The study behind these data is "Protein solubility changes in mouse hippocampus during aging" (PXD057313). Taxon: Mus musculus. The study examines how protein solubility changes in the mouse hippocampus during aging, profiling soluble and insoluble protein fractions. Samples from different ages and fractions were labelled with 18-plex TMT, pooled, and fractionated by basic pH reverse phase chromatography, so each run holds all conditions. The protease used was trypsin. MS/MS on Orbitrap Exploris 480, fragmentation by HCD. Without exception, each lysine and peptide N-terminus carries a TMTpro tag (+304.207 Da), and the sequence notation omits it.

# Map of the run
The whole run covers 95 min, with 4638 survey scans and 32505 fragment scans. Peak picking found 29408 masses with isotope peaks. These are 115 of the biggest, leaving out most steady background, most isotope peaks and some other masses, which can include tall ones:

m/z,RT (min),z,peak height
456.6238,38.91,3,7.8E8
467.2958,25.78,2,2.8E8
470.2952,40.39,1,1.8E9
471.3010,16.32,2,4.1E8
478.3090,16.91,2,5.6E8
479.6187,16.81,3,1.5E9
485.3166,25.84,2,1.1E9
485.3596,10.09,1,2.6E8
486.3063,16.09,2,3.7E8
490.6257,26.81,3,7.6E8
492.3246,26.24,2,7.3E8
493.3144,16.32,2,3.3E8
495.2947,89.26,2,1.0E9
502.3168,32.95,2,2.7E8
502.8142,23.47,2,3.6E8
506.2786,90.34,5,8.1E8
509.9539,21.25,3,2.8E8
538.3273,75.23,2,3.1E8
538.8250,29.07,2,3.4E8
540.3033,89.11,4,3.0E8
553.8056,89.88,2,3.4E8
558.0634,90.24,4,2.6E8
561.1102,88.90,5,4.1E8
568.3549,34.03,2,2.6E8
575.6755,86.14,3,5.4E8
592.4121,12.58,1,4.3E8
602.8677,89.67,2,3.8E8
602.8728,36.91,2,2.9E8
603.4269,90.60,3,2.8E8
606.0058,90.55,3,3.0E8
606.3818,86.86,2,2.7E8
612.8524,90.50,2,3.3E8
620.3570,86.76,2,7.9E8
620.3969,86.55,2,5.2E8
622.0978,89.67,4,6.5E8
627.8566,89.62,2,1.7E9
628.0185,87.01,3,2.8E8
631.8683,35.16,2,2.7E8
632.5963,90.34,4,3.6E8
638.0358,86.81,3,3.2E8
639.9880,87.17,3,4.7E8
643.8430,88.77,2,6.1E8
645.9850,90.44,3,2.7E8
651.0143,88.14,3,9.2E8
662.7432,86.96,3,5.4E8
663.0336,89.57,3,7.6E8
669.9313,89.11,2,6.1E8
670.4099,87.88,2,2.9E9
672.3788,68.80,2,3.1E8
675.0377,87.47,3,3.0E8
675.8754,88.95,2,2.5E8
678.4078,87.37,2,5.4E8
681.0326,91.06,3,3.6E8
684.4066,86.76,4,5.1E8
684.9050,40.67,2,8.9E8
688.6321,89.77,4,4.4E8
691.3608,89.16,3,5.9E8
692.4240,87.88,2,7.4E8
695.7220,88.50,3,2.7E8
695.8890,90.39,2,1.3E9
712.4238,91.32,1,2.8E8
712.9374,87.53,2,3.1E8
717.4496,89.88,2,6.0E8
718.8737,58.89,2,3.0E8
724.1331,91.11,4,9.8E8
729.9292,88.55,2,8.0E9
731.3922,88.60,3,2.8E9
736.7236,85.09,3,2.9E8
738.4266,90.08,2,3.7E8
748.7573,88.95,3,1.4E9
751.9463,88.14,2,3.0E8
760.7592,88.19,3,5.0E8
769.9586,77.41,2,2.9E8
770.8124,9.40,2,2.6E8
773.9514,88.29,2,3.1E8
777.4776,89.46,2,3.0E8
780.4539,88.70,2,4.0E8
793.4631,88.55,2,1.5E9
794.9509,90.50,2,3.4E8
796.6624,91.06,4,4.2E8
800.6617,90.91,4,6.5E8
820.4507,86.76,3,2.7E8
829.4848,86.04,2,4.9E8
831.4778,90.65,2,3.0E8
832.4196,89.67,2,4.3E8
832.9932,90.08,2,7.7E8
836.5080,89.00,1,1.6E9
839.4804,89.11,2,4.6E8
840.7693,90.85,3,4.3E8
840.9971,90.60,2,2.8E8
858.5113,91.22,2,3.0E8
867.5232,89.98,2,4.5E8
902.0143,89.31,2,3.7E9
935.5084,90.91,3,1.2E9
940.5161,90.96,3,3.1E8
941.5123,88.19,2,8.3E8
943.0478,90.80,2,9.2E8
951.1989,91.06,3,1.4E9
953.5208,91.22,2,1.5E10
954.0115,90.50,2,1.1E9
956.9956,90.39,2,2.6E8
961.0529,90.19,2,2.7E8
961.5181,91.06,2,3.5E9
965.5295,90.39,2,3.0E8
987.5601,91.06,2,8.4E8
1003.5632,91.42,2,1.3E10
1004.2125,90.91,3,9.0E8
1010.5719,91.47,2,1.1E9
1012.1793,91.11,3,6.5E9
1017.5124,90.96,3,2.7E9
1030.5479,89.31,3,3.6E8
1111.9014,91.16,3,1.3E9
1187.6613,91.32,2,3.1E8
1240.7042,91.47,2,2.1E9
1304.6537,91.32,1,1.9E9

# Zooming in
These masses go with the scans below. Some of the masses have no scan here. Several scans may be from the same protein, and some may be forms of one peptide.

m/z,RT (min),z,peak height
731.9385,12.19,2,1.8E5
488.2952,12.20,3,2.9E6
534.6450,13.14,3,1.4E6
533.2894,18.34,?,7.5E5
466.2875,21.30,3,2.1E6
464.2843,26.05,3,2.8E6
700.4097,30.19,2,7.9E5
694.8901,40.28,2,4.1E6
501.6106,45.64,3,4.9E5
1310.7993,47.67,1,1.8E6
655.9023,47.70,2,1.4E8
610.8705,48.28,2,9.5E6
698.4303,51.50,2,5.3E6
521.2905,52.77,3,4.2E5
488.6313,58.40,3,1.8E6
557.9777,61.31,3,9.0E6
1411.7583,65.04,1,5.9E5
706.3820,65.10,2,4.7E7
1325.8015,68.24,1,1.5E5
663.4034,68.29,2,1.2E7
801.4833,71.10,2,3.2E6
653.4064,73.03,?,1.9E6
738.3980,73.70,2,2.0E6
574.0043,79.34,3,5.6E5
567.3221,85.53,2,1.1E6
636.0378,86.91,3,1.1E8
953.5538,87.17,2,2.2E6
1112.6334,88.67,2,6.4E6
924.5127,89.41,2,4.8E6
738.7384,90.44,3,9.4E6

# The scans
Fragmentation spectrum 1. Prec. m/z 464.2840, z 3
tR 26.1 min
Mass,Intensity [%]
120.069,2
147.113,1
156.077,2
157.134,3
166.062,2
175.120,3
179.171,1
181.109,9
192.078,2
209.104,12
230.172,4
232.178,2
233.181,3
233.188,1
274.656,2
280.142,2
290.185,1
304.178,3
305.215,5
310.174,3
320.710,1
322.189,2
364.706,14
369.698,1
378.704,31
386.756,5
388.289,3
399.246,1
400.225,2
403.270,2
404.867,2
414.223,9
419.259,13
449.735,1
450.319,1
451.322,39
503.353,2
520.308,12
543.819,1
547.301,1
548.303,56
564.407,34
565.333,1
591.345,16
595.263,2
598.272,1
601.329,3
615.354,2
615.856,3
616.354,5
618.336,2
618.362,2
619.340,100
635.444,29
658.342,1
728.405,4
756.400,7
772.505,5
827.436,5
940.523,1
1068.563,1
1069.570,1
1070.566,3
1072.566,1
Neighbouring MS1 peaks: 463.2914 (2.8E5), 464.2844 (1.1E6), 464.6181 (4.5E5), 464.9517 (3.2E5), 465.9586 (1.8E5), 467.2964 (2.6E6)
Annotation:
  451.32 y1
  564.41 y2
  635.44 y3
  772.51 y4
  386.76 y4 2+
  419.26 b1
  548.30 b2
  619.34 b3
  756.40 b4
  378.70 b4 2+
  827.44 b5
  414.22 b5 2+
  940.52 b6
  601.33 b3-H2O
  369.70 b4-H2O 2+
  520.31 a2
  591.35 a3
  728.41 a4
  181.11 internal AH-CO
  209.10 internal AH
  280.14 internal AHA
  322.19 internal HAI
  305.22 intact tag
ID: NEAHAIK (99%)
Protein: E3 SUMO-protein ligase RanBP2 (Ranbp2, Q9ERU9)

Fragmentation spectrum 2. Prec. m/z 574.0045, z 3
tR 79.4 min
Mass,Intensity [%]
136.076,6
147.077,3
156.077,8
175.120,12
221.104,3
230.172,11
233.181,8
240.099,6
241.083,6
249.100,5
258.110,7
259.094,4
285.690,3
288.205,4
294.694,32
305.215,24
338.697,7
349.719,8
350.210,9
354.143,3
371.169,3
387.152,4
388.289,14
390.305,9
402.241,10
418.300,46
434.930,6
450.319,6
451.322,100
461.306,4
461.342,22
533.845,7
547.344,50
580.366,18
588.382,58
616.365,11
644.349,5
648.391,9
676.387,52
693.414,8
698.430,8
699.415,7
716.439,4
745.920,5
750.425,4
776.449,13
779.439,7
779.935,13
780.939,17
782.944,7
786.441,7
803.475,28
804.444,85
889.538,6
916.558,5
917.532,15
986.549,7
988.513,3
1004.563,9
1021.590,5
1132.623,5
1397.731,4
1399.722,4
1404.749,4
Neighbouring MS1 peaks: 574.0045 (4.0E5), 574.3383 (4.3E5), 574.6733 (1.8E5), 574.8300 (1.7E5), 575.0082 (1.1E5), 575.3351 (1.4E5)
Annotation:
  451.32 y1
  588.38 y2
  294.69 y2 2+
  716.44 y3
  803.48 y4
  402.24 y4 2+
  916.56 y5
  418.30 b1
  547.34 b2
  676.39 b3
  804.44 b4
  917.53 b5
  1004.56 b6
  1132.62 b7
  698.43 y3-H2O
  699.42 y3-NH3
  350.21 y3-NH3 2+
  786.44 b4-H2O
  986.55 b6-H2O
  390.31 a1
  648.39 a3
  776.45 a4
  889.54 a5
  240.10 internal EQ-H2O
  241.08 internal EE-H2O
  258.11 internal EQ
  259.09 internal EE
  387.15 internal EEQ
  305.22 intact tag
ID: LEEQISQHK (99%)
Protein: Dystonin (Dst, Q91ZU6)

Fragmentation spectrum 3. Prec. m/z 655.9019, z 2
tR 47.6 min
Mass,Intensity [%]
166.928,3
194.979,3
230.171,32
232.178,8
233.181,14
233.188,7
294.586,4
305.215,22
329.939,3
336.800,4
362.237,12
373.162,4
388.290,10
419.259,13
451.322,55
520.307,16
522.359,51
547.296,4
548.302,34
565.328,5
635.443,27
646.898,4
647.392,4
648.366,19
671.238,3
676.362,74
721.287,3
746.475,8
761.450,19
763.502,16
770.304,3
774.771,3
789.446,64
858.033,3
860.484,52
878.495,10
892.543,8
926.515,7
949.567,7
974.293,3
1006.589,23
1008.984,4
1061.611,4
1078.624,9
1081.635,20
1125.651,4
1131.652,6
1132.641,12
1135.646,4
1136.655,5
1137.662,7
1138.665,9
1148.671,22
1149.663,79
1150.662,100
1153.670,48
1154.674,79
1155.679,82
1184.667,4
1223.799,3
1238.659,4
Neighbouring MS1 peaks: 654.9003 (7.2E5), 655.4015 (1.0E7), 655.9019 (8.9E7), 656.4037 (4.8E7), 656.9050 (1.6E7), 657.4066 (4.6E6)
Annotation:
  451.32 y1
  522.36 y2
  635.44 y3
  763.50 y4
  892.54 y5
  949.57 y6
  362.24 b1
  419.26 b2
  548.30 b3
  676.36 b4
  789.45 b5
  860.48 b6
  746.48 y4-NH3
  520.31 a3
  648.37 a4
  761.45 a5
  646.90 precursor-H2O 2+
  647.39 precursor-NH3 2+
  305.22 intact tag
ID: GGEQLAK (99%)
Protein: V-type proton ATPase subunit D (Atp6v1d, P57746)

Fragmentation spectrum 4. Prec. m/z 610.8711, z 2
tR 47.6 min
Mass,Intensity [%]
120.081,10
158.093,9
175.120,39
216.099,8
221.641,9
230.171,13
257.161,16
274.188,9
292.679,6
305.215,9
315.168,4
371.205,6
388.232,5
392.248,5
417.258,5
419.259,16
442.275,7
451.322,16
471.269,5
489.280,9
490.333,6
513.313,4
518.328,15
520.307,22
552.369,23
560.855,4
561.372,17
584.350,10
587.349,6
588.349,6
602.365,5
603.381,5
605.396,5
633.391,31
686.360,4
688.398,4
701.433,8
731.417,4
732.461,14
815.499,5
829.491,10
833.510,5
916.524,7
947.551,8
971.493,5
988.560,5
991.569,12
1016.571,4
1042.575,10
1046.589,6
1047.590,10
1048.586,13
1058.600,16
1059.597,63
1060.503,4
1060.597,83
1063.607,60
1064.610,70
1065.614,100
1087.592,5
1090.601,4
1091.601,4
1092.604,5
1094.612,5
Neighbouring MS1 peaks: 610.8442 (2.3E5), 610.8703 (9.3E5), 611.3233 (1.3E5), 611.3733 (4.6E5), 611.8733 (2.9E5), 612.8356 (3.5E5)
Annotation:
  175.12 y1
  274.19 y2
  388.23 y3
  489.28 y4
  588.35 y5
  701.43 y6
  829.49 y7
  392.25 b1
  520.31 b2
  633.39 b3
  732.46 b4
  833.51 b5
  947.55 b6
  158.09 y1-NH3
  257.16 y2-NH3
  371.21 y3-NH3
  471.27 y4-H2O
  815.50 b5-H2O
  605.40 a3
  315.17 internal VTN
  305.22 intact tag
ID: SQIVTNVR (99%)
Protein: Heat shock 70 kDa protein 4L (Hspa4l, P48722)

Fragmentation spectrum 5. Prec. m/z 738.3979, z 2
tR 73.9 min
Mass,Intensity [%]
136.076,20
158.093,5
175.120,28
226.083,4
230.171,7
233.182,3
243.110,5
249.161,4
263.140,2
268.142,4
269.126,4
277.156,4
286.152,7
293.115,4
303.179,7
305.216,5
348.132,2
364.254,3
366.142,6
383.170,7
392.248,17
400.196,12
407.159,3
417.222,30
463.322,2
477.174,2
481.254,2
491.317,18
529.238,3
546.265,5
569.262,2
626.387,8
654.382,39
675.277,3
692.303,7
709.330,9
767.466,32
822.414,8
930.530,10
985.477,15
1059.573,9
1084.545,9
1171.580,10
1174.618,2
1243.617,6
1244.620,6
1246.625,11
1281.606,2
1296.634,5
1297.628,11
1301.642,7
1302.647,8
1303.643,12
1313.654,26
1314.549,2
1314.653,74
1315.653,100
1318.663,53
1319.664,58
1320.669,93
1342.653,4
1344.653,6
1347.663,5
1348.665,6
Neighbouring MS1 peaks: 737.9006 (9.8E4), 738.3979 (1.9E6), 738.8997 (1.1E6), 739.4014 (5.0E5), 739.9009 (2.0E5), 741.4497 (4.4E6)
Annotation:
  175.12 y1
  303.18 y2
  417.22 y3
  546.27 y4
  709.33 y5
  822.41 y6
  985.48 y7
  1084.55 y8
  392.25 b1
  491.32 b2
  654.38 b3
  767.47 b4
  930.53 b5
  1059.57 b6
  158.09 y1-NH3
  286.15 y2-NH3
  400.20 y3-NH3
  529.24 y4-NH3
  692.30 y5-NH3
  364.25 a1
  463.32 a2
  626.39 a3
  407.16 internal YEN
  569.26 internal YIYE
  136.08 imm Y
  305.22 intact tag
ID: SVYIYENQR (99%)
Protein: Tectonin beta-propeller repeat-containing protein 1 (Tecpr1, Q80VP0)

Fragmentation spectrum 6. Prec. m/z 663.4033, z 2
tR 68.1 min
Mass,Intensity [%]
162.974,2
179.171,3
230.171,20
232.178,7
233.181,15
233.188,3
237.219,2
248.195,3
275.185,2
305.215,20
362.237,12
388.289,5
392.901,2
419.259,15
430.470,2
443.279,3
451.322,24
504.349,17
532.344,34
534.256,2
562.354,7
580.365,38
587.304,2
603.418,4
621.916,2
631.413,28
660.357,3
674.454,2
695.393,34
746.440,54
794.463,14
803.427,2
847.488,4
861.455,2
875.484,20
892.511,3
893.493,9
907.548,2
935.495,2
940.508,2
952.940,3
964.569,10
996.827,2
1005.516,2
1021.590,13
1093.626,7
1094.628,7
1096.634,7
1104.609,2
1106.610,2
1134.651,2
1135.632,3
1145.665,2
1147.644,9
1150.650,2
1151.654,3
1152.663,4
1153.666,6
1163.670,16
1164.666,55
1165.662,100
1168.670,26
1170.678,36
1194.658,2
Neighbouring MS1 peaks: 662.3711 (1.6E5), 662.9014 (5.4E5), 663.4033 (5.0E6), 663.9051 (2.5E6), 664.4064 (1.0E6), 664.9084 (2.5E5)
Annotation:
  451.32 y1
  580.37 y2
  695.39 y3
  794.46 y4
  907.55 y5
  964.57 y6
  362.24 b1
  419.26 b2
  532.34 b3
  631.41 b4
  746.44 b5
  875.48 b6
  562.35 y2-H2O
  504.35 a3
  603.42 a4
  847.49 a6
  305.22 intact tag
ID: GGLVDEK (99%)
Protein: C-terminal-binding protein 1 (Ctbp1, O88712) (or a close relative)

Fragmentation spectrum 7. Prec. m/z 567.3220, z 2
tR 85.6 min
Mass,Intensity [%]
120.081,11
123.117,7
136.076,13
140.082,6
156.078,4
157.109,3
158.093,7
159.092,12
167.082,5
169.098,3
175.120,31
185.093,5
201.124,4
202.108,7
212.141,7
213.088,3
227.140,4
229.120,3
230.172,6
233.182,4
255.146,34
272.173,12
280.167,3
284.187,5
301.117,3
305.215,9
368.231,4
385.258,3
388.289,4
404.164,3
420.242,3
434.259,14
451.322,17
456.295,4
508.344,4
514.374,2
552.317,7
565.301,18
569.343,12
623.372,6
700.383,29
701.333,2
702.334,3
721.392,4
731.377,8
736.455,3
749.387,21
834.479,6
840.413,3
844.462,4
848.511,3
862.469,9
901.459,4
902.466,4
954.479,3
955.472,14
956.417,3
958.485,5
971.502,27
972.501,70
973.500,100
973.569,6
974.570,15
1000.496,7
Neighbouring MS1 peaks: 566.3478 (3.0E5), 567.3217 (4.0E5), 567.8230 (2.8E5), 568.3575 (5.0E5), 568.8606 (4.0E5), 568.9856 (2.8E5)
Annotation:
  175.12 y1
  272.17 y2
  385.26 y3
  569.34 y5
  700.38 y6
  434.26 b1
  565.30 b2
  749.39 b4
  862.47 b5
  157.11 y1-H2O
  158.09 y1-NH3
  255.15 y2-NH3
  368.23 y3-NH3
  552.32 y5-NH3
  731.38 b4-H2O
  844.46 b5-H2O
  721.39 a4
  834.48 a5
  305.22 intact tag
ID: EMPSLPR (95%)
Protein: Phospholipase D1 (Pld1, Q9Z280)

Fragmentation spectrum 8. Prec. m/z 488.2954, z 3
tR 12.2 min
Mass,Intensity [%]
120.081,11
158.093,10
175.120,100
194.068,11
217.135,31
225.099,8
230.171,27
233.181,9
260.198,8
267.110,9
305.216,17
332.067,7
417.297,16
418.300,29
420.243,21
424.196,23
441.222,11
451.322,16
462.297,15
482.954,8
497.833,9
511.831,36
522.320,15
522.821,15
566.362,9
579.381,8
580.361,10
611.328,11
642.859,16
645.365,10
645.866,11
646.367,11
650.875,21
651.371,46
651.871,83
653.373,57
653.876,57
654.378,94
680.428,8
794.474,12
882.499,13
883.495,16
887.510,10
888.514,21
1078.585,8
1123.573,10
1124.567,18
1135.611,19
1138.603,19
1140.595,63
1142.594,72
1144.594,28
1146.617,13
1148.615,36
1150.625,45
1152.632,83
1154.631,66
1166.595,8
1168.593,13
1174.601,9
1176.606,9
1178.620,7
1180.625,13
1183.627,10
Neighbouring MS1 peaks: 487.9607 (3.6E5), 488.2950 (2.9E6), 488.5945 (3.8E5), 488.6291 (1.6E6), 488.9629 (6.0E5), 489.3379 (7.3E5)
Annotation:
  175.12 y1
  441.22 y3
  611.33 y5
  522.32 y6 2+
  420.24 b1
  462.30 b3 2+
  511.83 b4 2+
  580.36 b5 2+
  158.09 y1-NH3
  424.20 y3-NH3
  305.22 intact tag
  522.82 y6 2+ isotope
ID: DKAVHER (95%)
Protein: Sodium- and chloride-dependent GABA transporter 3 (Slc6a11, P31650)

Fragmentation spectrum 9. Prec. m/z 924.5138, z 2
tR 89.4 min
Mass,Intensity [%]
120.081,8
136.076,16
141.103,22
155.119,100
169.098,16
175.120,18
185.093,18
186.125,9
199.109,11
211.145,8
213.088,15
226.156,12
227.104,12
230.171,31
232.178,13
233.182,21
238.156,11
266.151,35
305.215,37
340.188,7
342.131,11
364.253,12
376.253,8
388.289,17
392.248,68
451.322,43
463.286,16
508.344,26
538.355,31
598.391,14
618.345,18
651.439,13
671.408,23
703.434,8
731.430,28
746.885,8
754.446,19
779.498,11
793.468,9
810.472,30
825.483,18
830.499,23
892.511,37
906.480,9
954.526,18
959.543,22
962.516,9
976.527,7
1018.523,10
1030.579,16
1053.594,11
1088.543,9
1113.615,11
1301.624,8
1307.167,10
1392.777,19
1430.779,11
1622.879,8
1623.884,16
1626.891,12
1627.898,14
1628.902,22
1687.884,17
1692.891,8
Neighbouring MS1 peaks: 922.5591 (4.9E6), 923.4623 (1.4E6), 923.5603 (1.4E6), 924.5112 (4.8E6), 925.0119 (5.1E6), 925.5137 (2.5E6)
Annotation:
  451.32 y1
  508.34 y2
  671.41 y3
  1018.52 y6
  392.25 b1
  618.35 b3
  731.43 b4
  830.50 b5
  959.54 b6
  1030.58 b7
  754.45 y4-CH4SO
  825.48 y5-CH4SO
  954.53 y6-CH4SO
  1053.59 y7-CH4SO
  1392.78 y10-CH4SO
  1113.62 b8-CH4SO
  364.25 a1
  703.43 a4
  892.51 precursor-CH4SO 2+
  340.19 internal PEL
  136.08 imm Y
  305.22 intact tag
ID: SPELVEAM[Oxidation]YGK (99%)
Protein: Ataxin-10 (Atxn10, P28658)

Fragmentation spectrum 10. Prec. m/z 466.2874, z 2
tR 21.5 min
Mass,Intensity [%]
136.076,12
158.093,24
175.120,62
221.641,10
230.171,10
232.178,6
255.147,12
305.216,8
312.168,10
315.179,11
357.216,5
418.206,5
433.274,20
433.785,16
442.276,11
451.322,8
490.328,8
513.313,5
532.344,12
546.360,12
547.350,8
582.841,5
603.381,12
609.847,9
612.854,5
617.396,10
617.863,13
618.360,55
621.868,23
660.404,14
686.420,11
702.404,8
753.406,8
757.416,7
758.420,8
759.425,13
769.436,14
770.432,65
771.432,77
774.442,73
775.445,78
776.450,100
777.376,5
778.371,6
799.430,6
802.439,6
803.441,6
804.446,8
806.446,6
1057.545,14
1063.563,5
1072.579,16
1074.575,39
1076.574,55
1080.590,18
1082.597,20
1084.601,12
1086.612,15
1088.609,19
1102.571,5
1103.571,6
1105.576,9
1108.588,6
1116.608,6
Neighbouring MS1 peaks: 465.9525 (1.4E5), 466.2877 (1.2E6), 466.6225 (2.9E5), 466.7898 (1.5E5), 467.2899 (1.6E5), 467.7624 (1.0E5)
Annotation:
  175.12 y1
  433.27 b2
  546.36 b3
  603.38 b4
  660.40 b5
  158.09 y1-NH3
  255.15 y2-NH3
  312.17 y3-NH3
  305.22 intact tag
ID: GALGGPR (75%); else GLGAGPR (5%)
Another sequence also explains some of the peaks.
Protein: Uncharacterized protein (Q9D2M4), if the peptide is right

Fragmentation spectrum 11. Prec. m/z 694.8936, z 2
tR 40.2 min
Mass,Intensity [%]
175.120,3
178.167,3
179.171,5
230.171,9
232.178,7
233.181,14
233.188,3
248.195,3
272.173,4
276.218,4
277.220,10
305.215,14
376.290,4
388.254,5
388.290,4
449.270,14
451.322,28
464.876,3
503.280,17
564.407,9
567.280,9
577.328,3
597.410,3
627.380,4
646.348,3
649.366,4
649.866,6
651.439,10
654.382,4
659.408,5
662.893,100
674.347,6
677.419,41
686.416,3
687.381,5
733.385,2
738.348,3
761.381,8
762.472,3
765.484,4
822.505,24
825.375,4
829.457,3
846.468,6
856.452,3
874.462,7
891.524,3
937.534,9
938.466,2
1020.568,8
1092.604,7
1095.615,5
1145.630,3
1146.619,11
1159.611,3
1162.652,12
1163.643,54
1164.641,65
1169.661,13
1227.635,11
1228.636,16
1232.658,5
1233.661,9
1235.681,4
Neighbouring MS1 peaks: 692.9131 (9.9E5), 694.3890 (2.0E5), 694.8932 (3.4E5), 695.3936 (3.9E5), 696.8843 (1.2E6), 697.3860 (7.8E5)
Annotation:
  451.32 y1
  564.41 y2
  651.44 y3
  765.48 y4
  822.51 y5
  937.53 y6
  567.28 b2
  738.35 b4
  825.38 b5
  938.47 b6
  503.28 b2-CH4SO
  674.35 b4-CH4SO
  761.38 b5-CH4SO
  874.46 b6-CH4SO
  662.89 precursor-CH4SO 2+
  305.22 intact tag
ID: M[Oxidation]DGNSLK (99%)
Protein: G protein-regulated inducer of neurite outgrowth 1 (Gprin1, Q3UNH4)

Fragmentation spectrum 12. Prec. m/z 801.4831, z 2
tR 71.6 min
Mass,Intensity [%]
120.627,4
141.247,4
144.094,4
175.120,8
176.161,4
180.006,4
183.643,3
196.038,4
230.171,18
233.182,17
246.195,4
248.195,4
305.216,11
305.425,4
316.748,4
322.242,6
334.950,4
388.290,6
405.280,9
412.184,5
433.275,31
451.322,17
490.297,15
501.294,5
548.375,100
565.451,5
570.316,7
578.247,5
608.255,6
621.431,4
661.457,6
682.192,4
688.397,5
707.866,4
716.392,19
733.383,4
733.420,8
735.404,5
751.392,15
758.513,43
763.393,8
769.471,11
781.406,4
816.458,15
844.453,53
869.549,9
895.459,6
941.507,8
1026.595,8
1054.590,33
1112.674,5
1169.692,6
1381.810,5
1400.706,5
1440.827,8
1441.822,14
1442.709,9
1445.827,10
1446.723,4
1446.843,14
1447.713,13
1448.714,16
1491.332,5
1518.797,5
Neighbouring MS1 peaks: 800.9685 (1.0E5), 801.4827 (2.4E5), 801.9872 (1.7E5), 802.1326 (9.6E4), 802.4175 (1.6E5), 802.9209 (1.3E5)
Annotation:
  451.32 y1
  548.38 y2
  661.46 y3
  758.51 y4
  1112.67 y7
  1169.69 y8
  433.28 b1
  490.30 b2
  716.39 b4
  844.45 b5
  941.51 b6
  1054.59 b7
  869.55 y5-NH3
  405.28 a1
  688.40 a4
  816.46 a5
  1026.60 a7
  412.18 internal GPEQ
  305.22 intact tag
ID: QGPEQPLPK (99%)
Protein: Tectonin beta-propeller repeat-containing protein 1 (Tecpr1, Q80VP0)

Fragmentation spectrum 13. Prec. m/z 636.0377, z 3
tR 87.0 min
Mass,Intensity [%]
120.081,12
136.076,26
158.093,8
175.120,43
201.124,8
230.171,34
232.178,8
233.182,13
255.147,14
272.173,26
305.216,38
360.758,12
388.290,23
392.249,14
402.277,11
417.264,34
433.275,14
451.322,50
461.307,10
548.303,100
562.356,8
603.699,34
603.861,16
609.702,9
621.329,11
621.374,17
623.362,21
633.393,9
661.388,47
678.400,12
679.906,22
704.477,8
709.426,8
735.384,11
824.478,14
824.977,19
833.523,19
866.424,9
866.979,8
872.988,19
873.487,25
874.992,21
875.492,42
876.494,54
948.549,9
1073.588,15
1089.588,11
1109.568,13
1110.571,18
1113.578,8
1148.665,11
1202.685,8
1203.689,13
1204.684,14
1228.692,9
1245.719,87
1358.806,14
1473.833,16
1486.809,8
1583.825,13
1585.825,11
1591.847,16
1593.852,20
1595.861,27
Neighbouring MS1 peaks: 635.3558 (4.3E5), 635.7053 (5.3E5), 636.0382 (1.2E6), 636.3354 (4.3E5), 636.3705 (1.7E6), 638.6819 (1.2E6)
Annotation:
  175.12 y1
  272.17 y2
  704.48 y3
  833.52 y4
  417.26 y4 2+
  948.55 y5
  1148.67 y7
  1245.72 y8
  623.36 y8 2+
  1358.81 y9
  679.91 y9 2+
  1473.83 y10
  433.28 b1
  548.30 b2
  661.39 b3
  1073.59 b7
  158.09 y1-NH3
  255.15 y2-NH3
  1228.69 y8-NH3
  633.39 a3
  201.12 internal SL
  562.36 internal EK
  305.22 intact tag
ID: QDLPSLDEKPR (99%)
Protein: Heat shock 70 kDa protein 4L (Hspa4l, P48722)

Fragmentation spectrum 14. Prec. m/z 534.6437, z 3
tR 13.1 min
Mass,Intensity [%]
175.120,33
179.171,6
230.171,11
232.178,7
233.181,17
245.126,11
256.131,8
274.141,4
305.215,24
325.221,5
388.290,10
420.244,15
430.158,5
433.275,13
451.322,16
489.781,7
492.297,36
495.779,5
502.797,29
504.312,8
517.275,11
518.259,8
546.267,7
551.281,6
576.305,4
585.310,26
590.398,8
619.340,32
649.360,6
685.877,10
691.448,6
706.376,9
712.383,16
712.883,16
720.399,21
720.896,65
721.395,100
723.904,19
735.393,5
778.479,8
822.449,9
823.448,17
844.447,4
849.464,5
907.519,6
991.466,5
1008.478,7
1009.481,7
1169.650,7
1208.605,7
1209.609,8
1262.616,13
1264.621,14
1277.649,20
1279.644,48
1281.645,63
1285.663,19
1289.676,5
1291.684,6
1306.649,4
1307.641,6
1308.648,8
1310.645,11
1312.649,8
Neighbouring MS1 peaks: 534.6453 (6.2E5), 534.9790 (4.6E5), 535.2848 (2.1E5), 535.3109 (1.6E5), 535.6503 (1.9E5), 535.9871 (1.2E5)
Annotation:
  451.32 y1
  492.30 y6 2+
  1169.65 y8
  433.28 b1
  504.31 b2
  619.34 b3
  706.38 b4
  576.31 b8 2+
  590.40 y2-NH3
  691.45 y3-NH3
  778.48 y4-NH3
  305.22 intact tag
ID: QADSTSTRK (95%)
Protein: G protein-regulated inducer of neurite outgrowth 1 (Gprin1, Q3UNH4)

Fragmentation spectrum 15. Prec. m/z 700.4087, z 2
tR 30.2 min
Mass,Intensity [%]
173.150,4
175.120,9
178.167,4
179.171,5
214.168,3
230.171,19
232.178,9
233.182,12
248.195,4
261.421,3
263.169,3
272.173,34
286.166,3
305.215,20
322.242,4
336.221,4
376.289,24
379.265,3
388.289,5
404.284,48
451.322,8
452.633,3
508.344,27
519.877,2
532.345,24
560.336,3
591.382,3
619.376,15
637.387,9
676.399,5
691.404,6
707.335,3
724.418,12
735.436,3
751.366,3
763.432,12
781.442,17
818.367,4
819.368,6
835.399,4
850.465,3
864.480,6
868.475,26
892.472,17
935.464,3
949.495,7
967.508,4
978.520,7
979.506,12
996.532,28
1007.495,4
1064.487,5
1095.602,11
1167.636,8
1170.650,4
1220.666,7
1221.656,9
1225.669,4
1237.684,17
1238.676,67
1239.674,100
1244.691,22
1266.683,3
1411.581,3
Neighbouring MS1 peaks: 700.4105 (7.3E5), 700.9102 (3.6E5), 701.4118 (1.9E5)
Annotation:
  451.32 y1
  508.34 y2
  637.39 y3
  724.42 y4
  781.44 y5
  868.48 y6
  996.53 y7
  404.28 b1
  532.35 b2
  619.38 b3
  676.40 b4
  763.43 b5
  892.47 b6
  949.50 b7
  850.47 y6-H2O
  978.52 y7-H2O
  979.51 y7-NH3
  376.29 a1
  591.38 a3
  735.44 a5
  864.48 a6
  691.40 precursor-H2O 2+
  305.22 intact tag
ID: VQSGSEGK (99%)
Protein: E3 SUMO-protein ligase RanBP2 (Ranbp2, Q9ERU9)

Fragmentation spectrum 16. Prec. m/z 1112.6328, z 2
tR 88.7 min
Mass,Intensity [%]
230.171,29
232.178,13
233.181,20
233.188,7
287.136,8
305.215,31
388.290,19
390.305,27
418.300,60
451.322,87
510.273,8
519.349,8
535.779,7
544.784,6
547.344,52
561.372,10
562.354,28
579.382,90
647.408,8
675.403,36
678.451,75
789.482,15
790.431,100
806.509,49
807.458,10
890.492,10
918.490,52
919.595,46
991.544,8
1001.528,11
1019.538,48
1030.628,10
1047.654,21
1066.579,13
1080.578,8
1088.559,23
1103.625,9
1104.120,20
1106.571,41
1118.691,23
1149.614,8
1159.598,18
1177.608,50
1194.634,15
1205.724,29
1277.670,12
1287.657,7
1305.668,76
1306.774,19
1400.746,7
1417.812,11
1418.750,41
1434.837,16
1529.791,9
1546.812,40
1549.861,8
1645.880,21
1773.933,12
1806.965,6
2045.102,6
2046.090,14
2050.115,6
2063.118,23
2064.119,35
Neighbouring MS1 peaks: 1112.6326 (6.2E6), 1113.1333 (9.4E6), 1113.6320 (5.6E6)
Annotation:
  451.32 y1
  579.38 y2
  678.45 y3
  806.51 y4
  919.60 y5
  1047.65 y6
  1118.69 y7
  1205.72 y8
  1306.77 y9
  1434.84 y10
  1549.86 y11
  1806.97 y13
  418.30 b1
  547.34 b2
  675.40 b3
  790.43 b4
  918.49 b5
  1019.54 b6
  1106.57 b7
  1177.61 b8
  1305.67 b9
  1418.75 b10
  1546.81 b11
  1645.88 b12
  1773.93 b13
  561.37 y2-H2O
  562.35 y2-NH3
  789.48 y4-NH3
  1030.63 y6-NH3
  1417.81 y10-NH3
  1001.53 b6-H2O
  1088.56 b7-H2O
  1159.60 b8-H2O
  1287.66 b9-H2O
  1400.75 b10-H2O
  1529.79 b11-NH3
  390.31 a1
  519.35 a2
  647.41 a3
  890.49 a5
  991.54 a6
  1149.61 a8
  1277.67 a9
  1103.63 precursor-H2O 2+
  1104.12 precursor-NH3 2+
  287.14 internal SAQ
  305.22 intact tag
ID: LEQDQTSAQLQVQK (99%)
Protein: Dystonin (Dst, Q91ZU6)

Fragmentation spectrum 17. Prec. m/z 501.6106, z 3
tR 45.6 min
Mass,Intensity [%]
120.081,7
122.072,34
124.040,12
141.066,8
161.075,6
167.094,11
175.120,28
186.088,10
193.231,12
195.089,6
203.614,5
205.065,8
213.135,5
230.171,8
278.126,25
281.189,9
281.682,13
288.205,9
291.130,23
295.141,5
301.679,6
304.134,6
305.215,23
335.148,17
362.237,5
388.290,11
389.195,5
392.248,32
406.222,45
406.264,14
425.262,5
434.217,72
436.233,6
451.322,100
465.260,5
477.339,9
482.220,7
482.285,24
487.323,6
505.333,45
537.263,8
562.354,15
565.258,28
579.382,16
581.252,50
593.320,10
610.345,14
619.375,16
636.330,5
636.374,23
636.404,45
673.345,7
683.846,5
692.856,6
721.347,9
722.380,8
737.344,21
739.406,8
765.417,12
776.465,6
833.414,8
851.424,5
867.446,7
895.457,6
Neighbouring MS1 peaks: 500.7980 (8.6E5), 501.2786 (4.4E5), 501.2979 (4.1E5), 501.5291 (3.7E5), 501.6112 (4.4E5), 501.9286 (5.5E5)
Annotation:
  175.12 y1
  288.21 y2
  425.26 y3
  213.14 y3 2+
  482.29 y4
  610.35 y5
  867.45 y7
  392.25 b1
  505.33 b2
  636.37 b3
  765.42 b4
  465.26 y4-NH3
  593.32 y5-NH3
  487.32 b2-H2O
  477.34 a2
  436.23 internal QGHL
  305.22 intact tag
ID: SLMEQQGHLR (99%)
Protein: Pericentrin (Pcnt, P48725)

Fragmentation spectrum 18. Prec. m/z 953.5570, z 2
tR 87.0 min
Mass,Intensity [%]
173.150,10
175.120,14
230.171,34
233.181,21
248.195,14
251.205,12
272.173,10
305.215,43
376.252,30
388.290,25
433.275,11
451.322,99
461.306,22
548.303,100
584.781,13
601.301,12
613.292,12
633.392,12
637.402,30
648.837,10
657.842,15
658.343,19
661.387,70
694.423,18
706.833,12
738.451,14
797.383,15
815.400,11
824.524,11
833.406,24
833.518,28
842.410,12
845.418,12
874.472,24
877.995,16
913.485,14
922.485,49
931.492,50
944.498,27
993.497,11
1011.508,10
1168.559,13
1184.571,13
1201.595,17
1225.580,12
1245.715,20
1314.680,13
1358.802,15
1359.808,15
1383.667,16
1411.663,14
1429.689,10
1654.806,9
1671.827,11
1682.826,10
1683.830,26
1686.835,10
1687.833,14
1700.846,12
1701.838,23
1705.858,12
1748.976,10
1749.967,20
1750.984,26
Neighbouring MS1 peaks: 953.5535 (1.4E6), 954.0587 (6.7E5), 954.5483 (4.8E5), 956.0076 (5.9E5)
Same neutral mass as scan 13, in a different charge state and at about the same time. Recurring here: scan 13's b1, b2, b3, y1, y2, y4, y8 and y9.
Annotation:
  175.12 y1
  272.17 y2
  833.52 y4
  1245.72 y8
  1358.80 y9
  433.28 b1
  548.30 b2
  661.39 b3
  633.39 a3
  305.22 intact tag
  1359.81 y9 isotope
ID: QDLPSLDEKPR (98%)
Protein: Heat shock 70 kDa protein 4L (Hspa4l, P48722)

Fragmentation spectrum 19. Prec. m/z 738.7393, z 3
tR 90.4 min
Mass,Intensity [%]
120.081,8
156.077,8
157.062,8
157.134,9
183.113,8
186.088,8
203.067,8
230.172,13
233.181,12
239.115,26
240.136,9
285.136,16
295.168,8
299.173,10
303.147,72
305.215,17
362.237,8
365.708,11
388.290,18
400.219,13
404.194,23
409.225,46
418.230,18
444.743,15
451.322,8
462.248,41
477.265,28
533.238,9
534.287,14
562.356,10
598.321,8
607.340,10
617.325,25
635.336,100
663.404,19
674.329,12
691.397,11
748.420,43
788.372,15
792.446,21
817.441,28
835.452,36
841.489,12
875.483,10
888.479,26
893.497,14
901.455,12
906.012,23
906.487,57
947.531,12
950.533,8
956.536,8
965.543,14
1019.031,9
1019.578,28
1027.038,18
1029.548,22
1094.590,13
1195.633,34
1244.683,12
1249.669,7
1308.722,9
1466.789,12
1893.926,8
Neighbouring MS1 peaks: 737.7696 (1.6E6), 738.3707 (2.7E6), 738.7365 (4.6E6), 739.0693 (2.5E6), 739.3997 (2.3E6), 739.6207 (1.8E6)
Annotation:
  303.15 y2
  404.19 y3
  533.24 y4
  965.54 y5
  1094.59 y6
  1195.63 y7
  598.32 y7 2+
  1308.72 y8
  1466.79 y10
  362.24 b1
  477.27 b2
  534.29 b3
  635.34 b4
  748.42 b5
  835.45 b6
  906.49 b7
  1019.58 b8
  1249.67 b10
  841.49 b11 2+
  906.01 b12 2+
  956.54 b13 2+
  285.14 y2-H2O
  947.53 y5-H2O
  617.33 b4-H2O
  817.44 b6-H2O
  888.48 b7-H2O
  607.34 a4
  239.12 internal TH
  562.36 internal EK
  663.40 internal TEK
  691.40 internal EKE
  792.45 internal TEKE
  120.08 imm F
  305.22 intact tag
ID: GDGTISAITEKETHF (99%)
Protein: Sodium- and chloride-dependent GABA transporter 3 (Slc6a11, P31650)

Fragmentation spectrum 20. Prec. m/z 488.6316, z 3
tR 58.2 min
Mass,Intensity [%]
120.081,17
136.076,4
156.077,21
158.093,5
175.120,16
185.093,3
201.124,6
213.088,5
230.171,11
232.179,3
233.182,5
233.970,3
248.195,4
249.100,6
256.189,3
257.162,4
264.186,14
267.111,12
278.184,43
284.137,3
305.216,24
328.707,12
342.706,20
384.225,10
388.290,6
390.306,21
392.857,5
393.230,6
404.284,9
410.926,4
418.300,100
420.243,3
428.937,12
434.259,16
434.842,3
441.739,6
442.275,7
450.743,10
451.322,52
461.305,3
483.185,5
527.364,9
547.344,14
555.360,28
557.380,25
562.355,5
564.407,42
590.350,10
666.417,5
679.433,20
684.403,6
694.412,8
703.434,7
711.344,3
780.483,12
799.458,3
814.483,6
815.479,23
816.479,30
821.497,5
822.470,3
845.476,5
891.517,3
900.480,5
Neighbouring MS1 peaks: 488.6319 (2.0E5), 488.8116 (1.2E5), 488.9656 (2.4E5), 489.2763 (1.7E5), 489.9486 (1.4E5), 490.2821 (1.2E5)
Annotation:
  451.32 y1
  564.41 y2
  780.48 y4
  442.28 b1
  555.36 b2
  278.18 b2 2+
  684.40 b3
  342.71 b3 2+
  900.48 b5
  450.74 b5 2+
  891.52 y5-H2O
  441.74 b5-H2O 2+
  527.36 a2
  305.22 intact tag
ID: HLEESIK (85%)
Protein: CDK5 regulatory subunit-associated protein 2 (Cdk5rap2, Q8K389)

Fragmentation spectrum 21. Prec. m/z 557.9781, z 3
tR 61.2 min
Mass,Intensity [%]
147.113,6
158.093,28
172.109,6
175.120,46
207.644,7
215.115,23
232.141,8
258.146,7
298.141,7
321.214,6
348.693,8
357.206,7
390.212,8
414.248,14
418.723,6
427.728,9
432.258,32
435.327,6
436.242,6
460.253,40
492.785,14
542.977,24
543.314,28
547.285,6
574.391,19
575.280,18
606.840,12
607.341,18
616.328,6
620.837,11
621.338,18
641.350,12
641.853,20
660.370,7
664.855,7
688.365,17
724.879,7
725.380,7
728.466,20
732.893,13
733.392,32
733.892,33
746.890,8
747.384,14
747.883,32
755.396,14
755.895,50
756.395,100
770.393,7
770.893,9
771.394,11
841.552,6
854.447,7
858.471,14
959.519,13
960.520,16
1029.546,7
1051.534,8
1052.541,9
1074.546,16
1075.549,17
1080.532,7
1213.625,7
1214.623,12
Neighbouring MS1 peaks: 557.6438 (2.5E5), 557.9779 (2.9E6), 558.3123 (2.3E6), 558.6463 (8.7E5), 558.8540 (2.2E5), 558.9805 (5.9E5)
Annotation: none made
ID: no reliable match

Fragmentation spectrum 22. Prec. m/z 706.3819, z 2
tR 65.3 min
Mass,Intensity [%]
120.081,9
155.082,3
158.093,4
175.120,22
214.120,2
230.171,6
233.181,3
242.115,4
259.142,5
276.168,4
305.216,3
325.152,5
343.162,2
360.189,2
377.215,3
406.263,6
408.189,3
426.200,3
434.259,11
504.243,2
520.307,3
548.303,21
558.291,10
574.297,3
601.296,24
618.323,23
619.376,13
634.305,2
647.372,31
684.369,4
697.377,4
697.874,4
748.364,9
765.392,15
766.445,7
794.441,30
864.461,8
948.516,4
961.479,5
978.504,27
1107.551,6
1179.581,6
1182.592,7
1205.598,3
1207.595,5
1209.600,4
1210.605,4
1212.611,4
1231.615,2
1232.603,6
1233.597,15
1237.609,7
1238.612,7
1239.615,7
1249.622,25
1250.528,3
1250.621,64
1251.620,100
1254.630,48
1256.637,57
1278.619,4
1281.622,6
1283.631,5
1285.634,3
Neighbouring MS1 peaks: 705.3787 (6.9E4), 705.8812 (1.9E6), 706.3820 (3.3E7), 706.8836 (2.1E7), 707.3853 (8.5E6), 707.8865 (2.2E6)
Annotation:
  175.12 y1
  276.17 y2
  377.22 y3
  618.32 y6
  765.39 y7
  864.46 y8
  978.50 y9
  434.26 b1
  548.30 b2
  647.37 b3
  794.44 b4
  948.52 b6
  158.09 y1-NH3
  259.14 y2-NH3
  360.19 y3-NH3
  504.24 y5-NH3
  601.30 y6-NH3
  748.36 y7-NH3
  961.48 y9-NH3
  406.26 a1
  520.31 a2
  619.38 a3
  766.45 a4
  697.38 precursor-H2O 2+
  697.87 precursor-NH3 2+
  242.12 internal PGS
  343.16 internal PGST
  120.08 imm F
  305.22 intact tag
ID: ENVFPGSTTR (99%)
Protein: Protein kinase C gamma type (Prkcg, P63318)

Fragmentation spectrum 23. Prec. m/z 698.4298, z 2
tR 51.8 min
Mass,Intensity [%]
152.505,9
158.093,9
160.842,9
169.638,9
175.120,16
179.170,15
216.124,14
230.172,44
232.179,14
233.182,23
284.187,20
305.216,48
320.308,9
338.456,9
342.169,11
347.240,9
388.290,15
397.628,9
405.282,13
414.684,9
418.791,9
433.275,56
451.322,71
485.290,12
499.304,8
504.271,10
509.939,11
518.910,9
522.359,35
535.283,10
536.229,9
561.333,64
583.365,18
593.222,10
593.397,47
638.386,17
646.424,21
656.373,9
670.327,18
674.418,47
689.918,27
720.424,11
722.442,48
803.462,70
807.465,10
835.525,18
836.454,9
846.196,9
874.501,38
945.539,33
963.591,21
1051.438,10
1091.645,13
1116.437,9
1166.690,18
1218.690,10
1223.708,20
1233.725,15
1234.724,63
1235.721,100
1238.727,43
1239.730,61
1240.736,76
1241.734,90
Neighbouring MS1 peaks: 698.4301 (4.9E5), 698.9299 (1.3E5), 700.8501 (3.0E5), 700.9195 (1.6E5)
Annotation:
  451.32 y1
  522.36 y2
  593.40 y3
  722.44 y4
  835.53 y5
  963.59 y6
  433.28 b1
  561.33 b2
  674.42 b3
  803.46 b4
  874.50 b5
  945.54 b6
  405.28 a1
  646.42 a3
  689.92 precursor-NH3 2+
  305.22 intact tag
ID: QQIEAAK (99%)
Protein: Ankyrin repeat and MYND domain-containing protein 2 (Ankmy2, Q3TPE9)

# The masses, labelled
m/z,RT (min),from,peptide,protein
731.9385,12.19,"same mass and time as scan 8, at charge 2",DKAVHER,Slc6a11
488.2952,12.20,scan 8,DKAVHER,Slc6a11
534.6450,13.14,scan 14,QADSTSTRK,Gprin1
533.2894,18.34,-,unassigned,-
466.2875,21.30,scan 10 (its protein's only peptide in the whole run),GALGGPR (uncertain),"Uncharacterized protein (Q9D2M4), if the peptide is right (rests on one peptide)"
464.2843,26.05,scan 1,NEAHAIK,Ranbp2
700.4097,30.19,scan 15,VQSGSEGK,Ranbp2
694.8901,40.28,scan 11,M[Oxidation]DGNSLK,Gprin1
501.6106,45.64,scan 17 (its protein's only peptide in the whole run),SLMEQQGHLR,Pcnt (rests on one peptide)
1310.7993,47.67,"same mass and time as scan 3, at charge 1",GGEQLAK,Atp6v1d
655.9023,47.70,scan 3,GGEQLAK,Atp6v1d
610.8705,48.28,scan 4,SQIVTNVR,Hspa4l
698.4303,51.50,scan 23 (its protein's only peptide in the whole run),QQIEAAK,Ankmy2 (rests on one peptide)
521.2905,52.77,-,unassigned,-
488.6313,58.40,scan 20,HLEESIK,Cdk5rap2
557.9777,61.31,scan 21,unassigned,-
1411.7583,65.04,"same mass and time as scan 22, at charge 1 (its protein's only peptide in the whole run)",ENVFPGSTTR,Prkcg (rests on one peptide)
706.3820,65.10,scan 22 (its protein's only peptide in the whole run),ENVFPGSTTR,Prkcg (rests on one peptide)
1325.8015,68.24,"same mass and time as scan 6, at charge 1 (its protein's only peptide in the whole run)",GGLVDEK,Ctbp1 (or a close relative) (rests on one peptide)
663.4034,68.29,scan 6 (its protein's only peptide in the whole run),GGLVDEK,Ctbp1 (or a close relative) (rests on one peptide)
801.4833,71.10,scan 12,QGPEQPLPK,Tecpr1
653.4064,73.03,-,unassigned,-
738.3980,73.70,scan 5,SVYIYENQR,Tecpr1
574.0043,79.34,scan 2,LEEQISQHK,Dst
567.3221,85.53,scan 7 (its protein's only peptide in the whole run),EMPSLPR,Pld1 (rests on one peptide)
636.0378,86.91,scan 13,QDLPSLDEKPR,Hspa4l
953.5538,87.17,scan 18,QDLPSLDEKPR,Hspa4l
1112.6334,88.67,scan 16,LEQDQTSAQLQVQK,Dst
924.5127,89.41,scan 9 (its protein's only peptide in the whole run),SPELVEAM[Oxidation]YGK,Atxn10 (rests on one peptide)
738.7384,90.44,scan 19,GDGTISAITEKETHF,Slc6a11

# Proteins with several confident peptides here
- Scans 1 and 15: 2 peptides of E3 SUMO-protein ligase RanBP2 (Ranbp2, Q9ERU9). These scans cover residues 1511-1517 and 2402-2409 of its 3053 residues.
- Scans 2 and 16: 2 peptides of Dystonin (Dst, Q91ZU6). These scans cover residues 5468-5476 and 5681-5694 of its 7393 residues.
- Scans 4, 13 and 18: 2 peptides of Heat shock 70 kDa protein 4L (Hspa4l, P48722). These scans cover residues 54-61 and 186-196 of its 838 residues.
- Scans 5 and 12: 2 peptides of Tectonin beta-propeller repeat-containing protein 1 (Tecpr1, Q80VP0). These scans cover residues 424-432 and 825-833 of its 1166 residues.
- Scans 8 and 19: 2 peptides of Sodium- and chloride-dependent GABA transporter 3 (Slc6a11, P31650). These scans cover residues 39-45 and 613-627 of its 627 residues.
- Scans 11 and 14: 2 peptides of G protein-regulated inducer of neurite outgrowth 1 (Gprin1, Q3UNH4). These scans cover residues 106-121 of its 932 residues.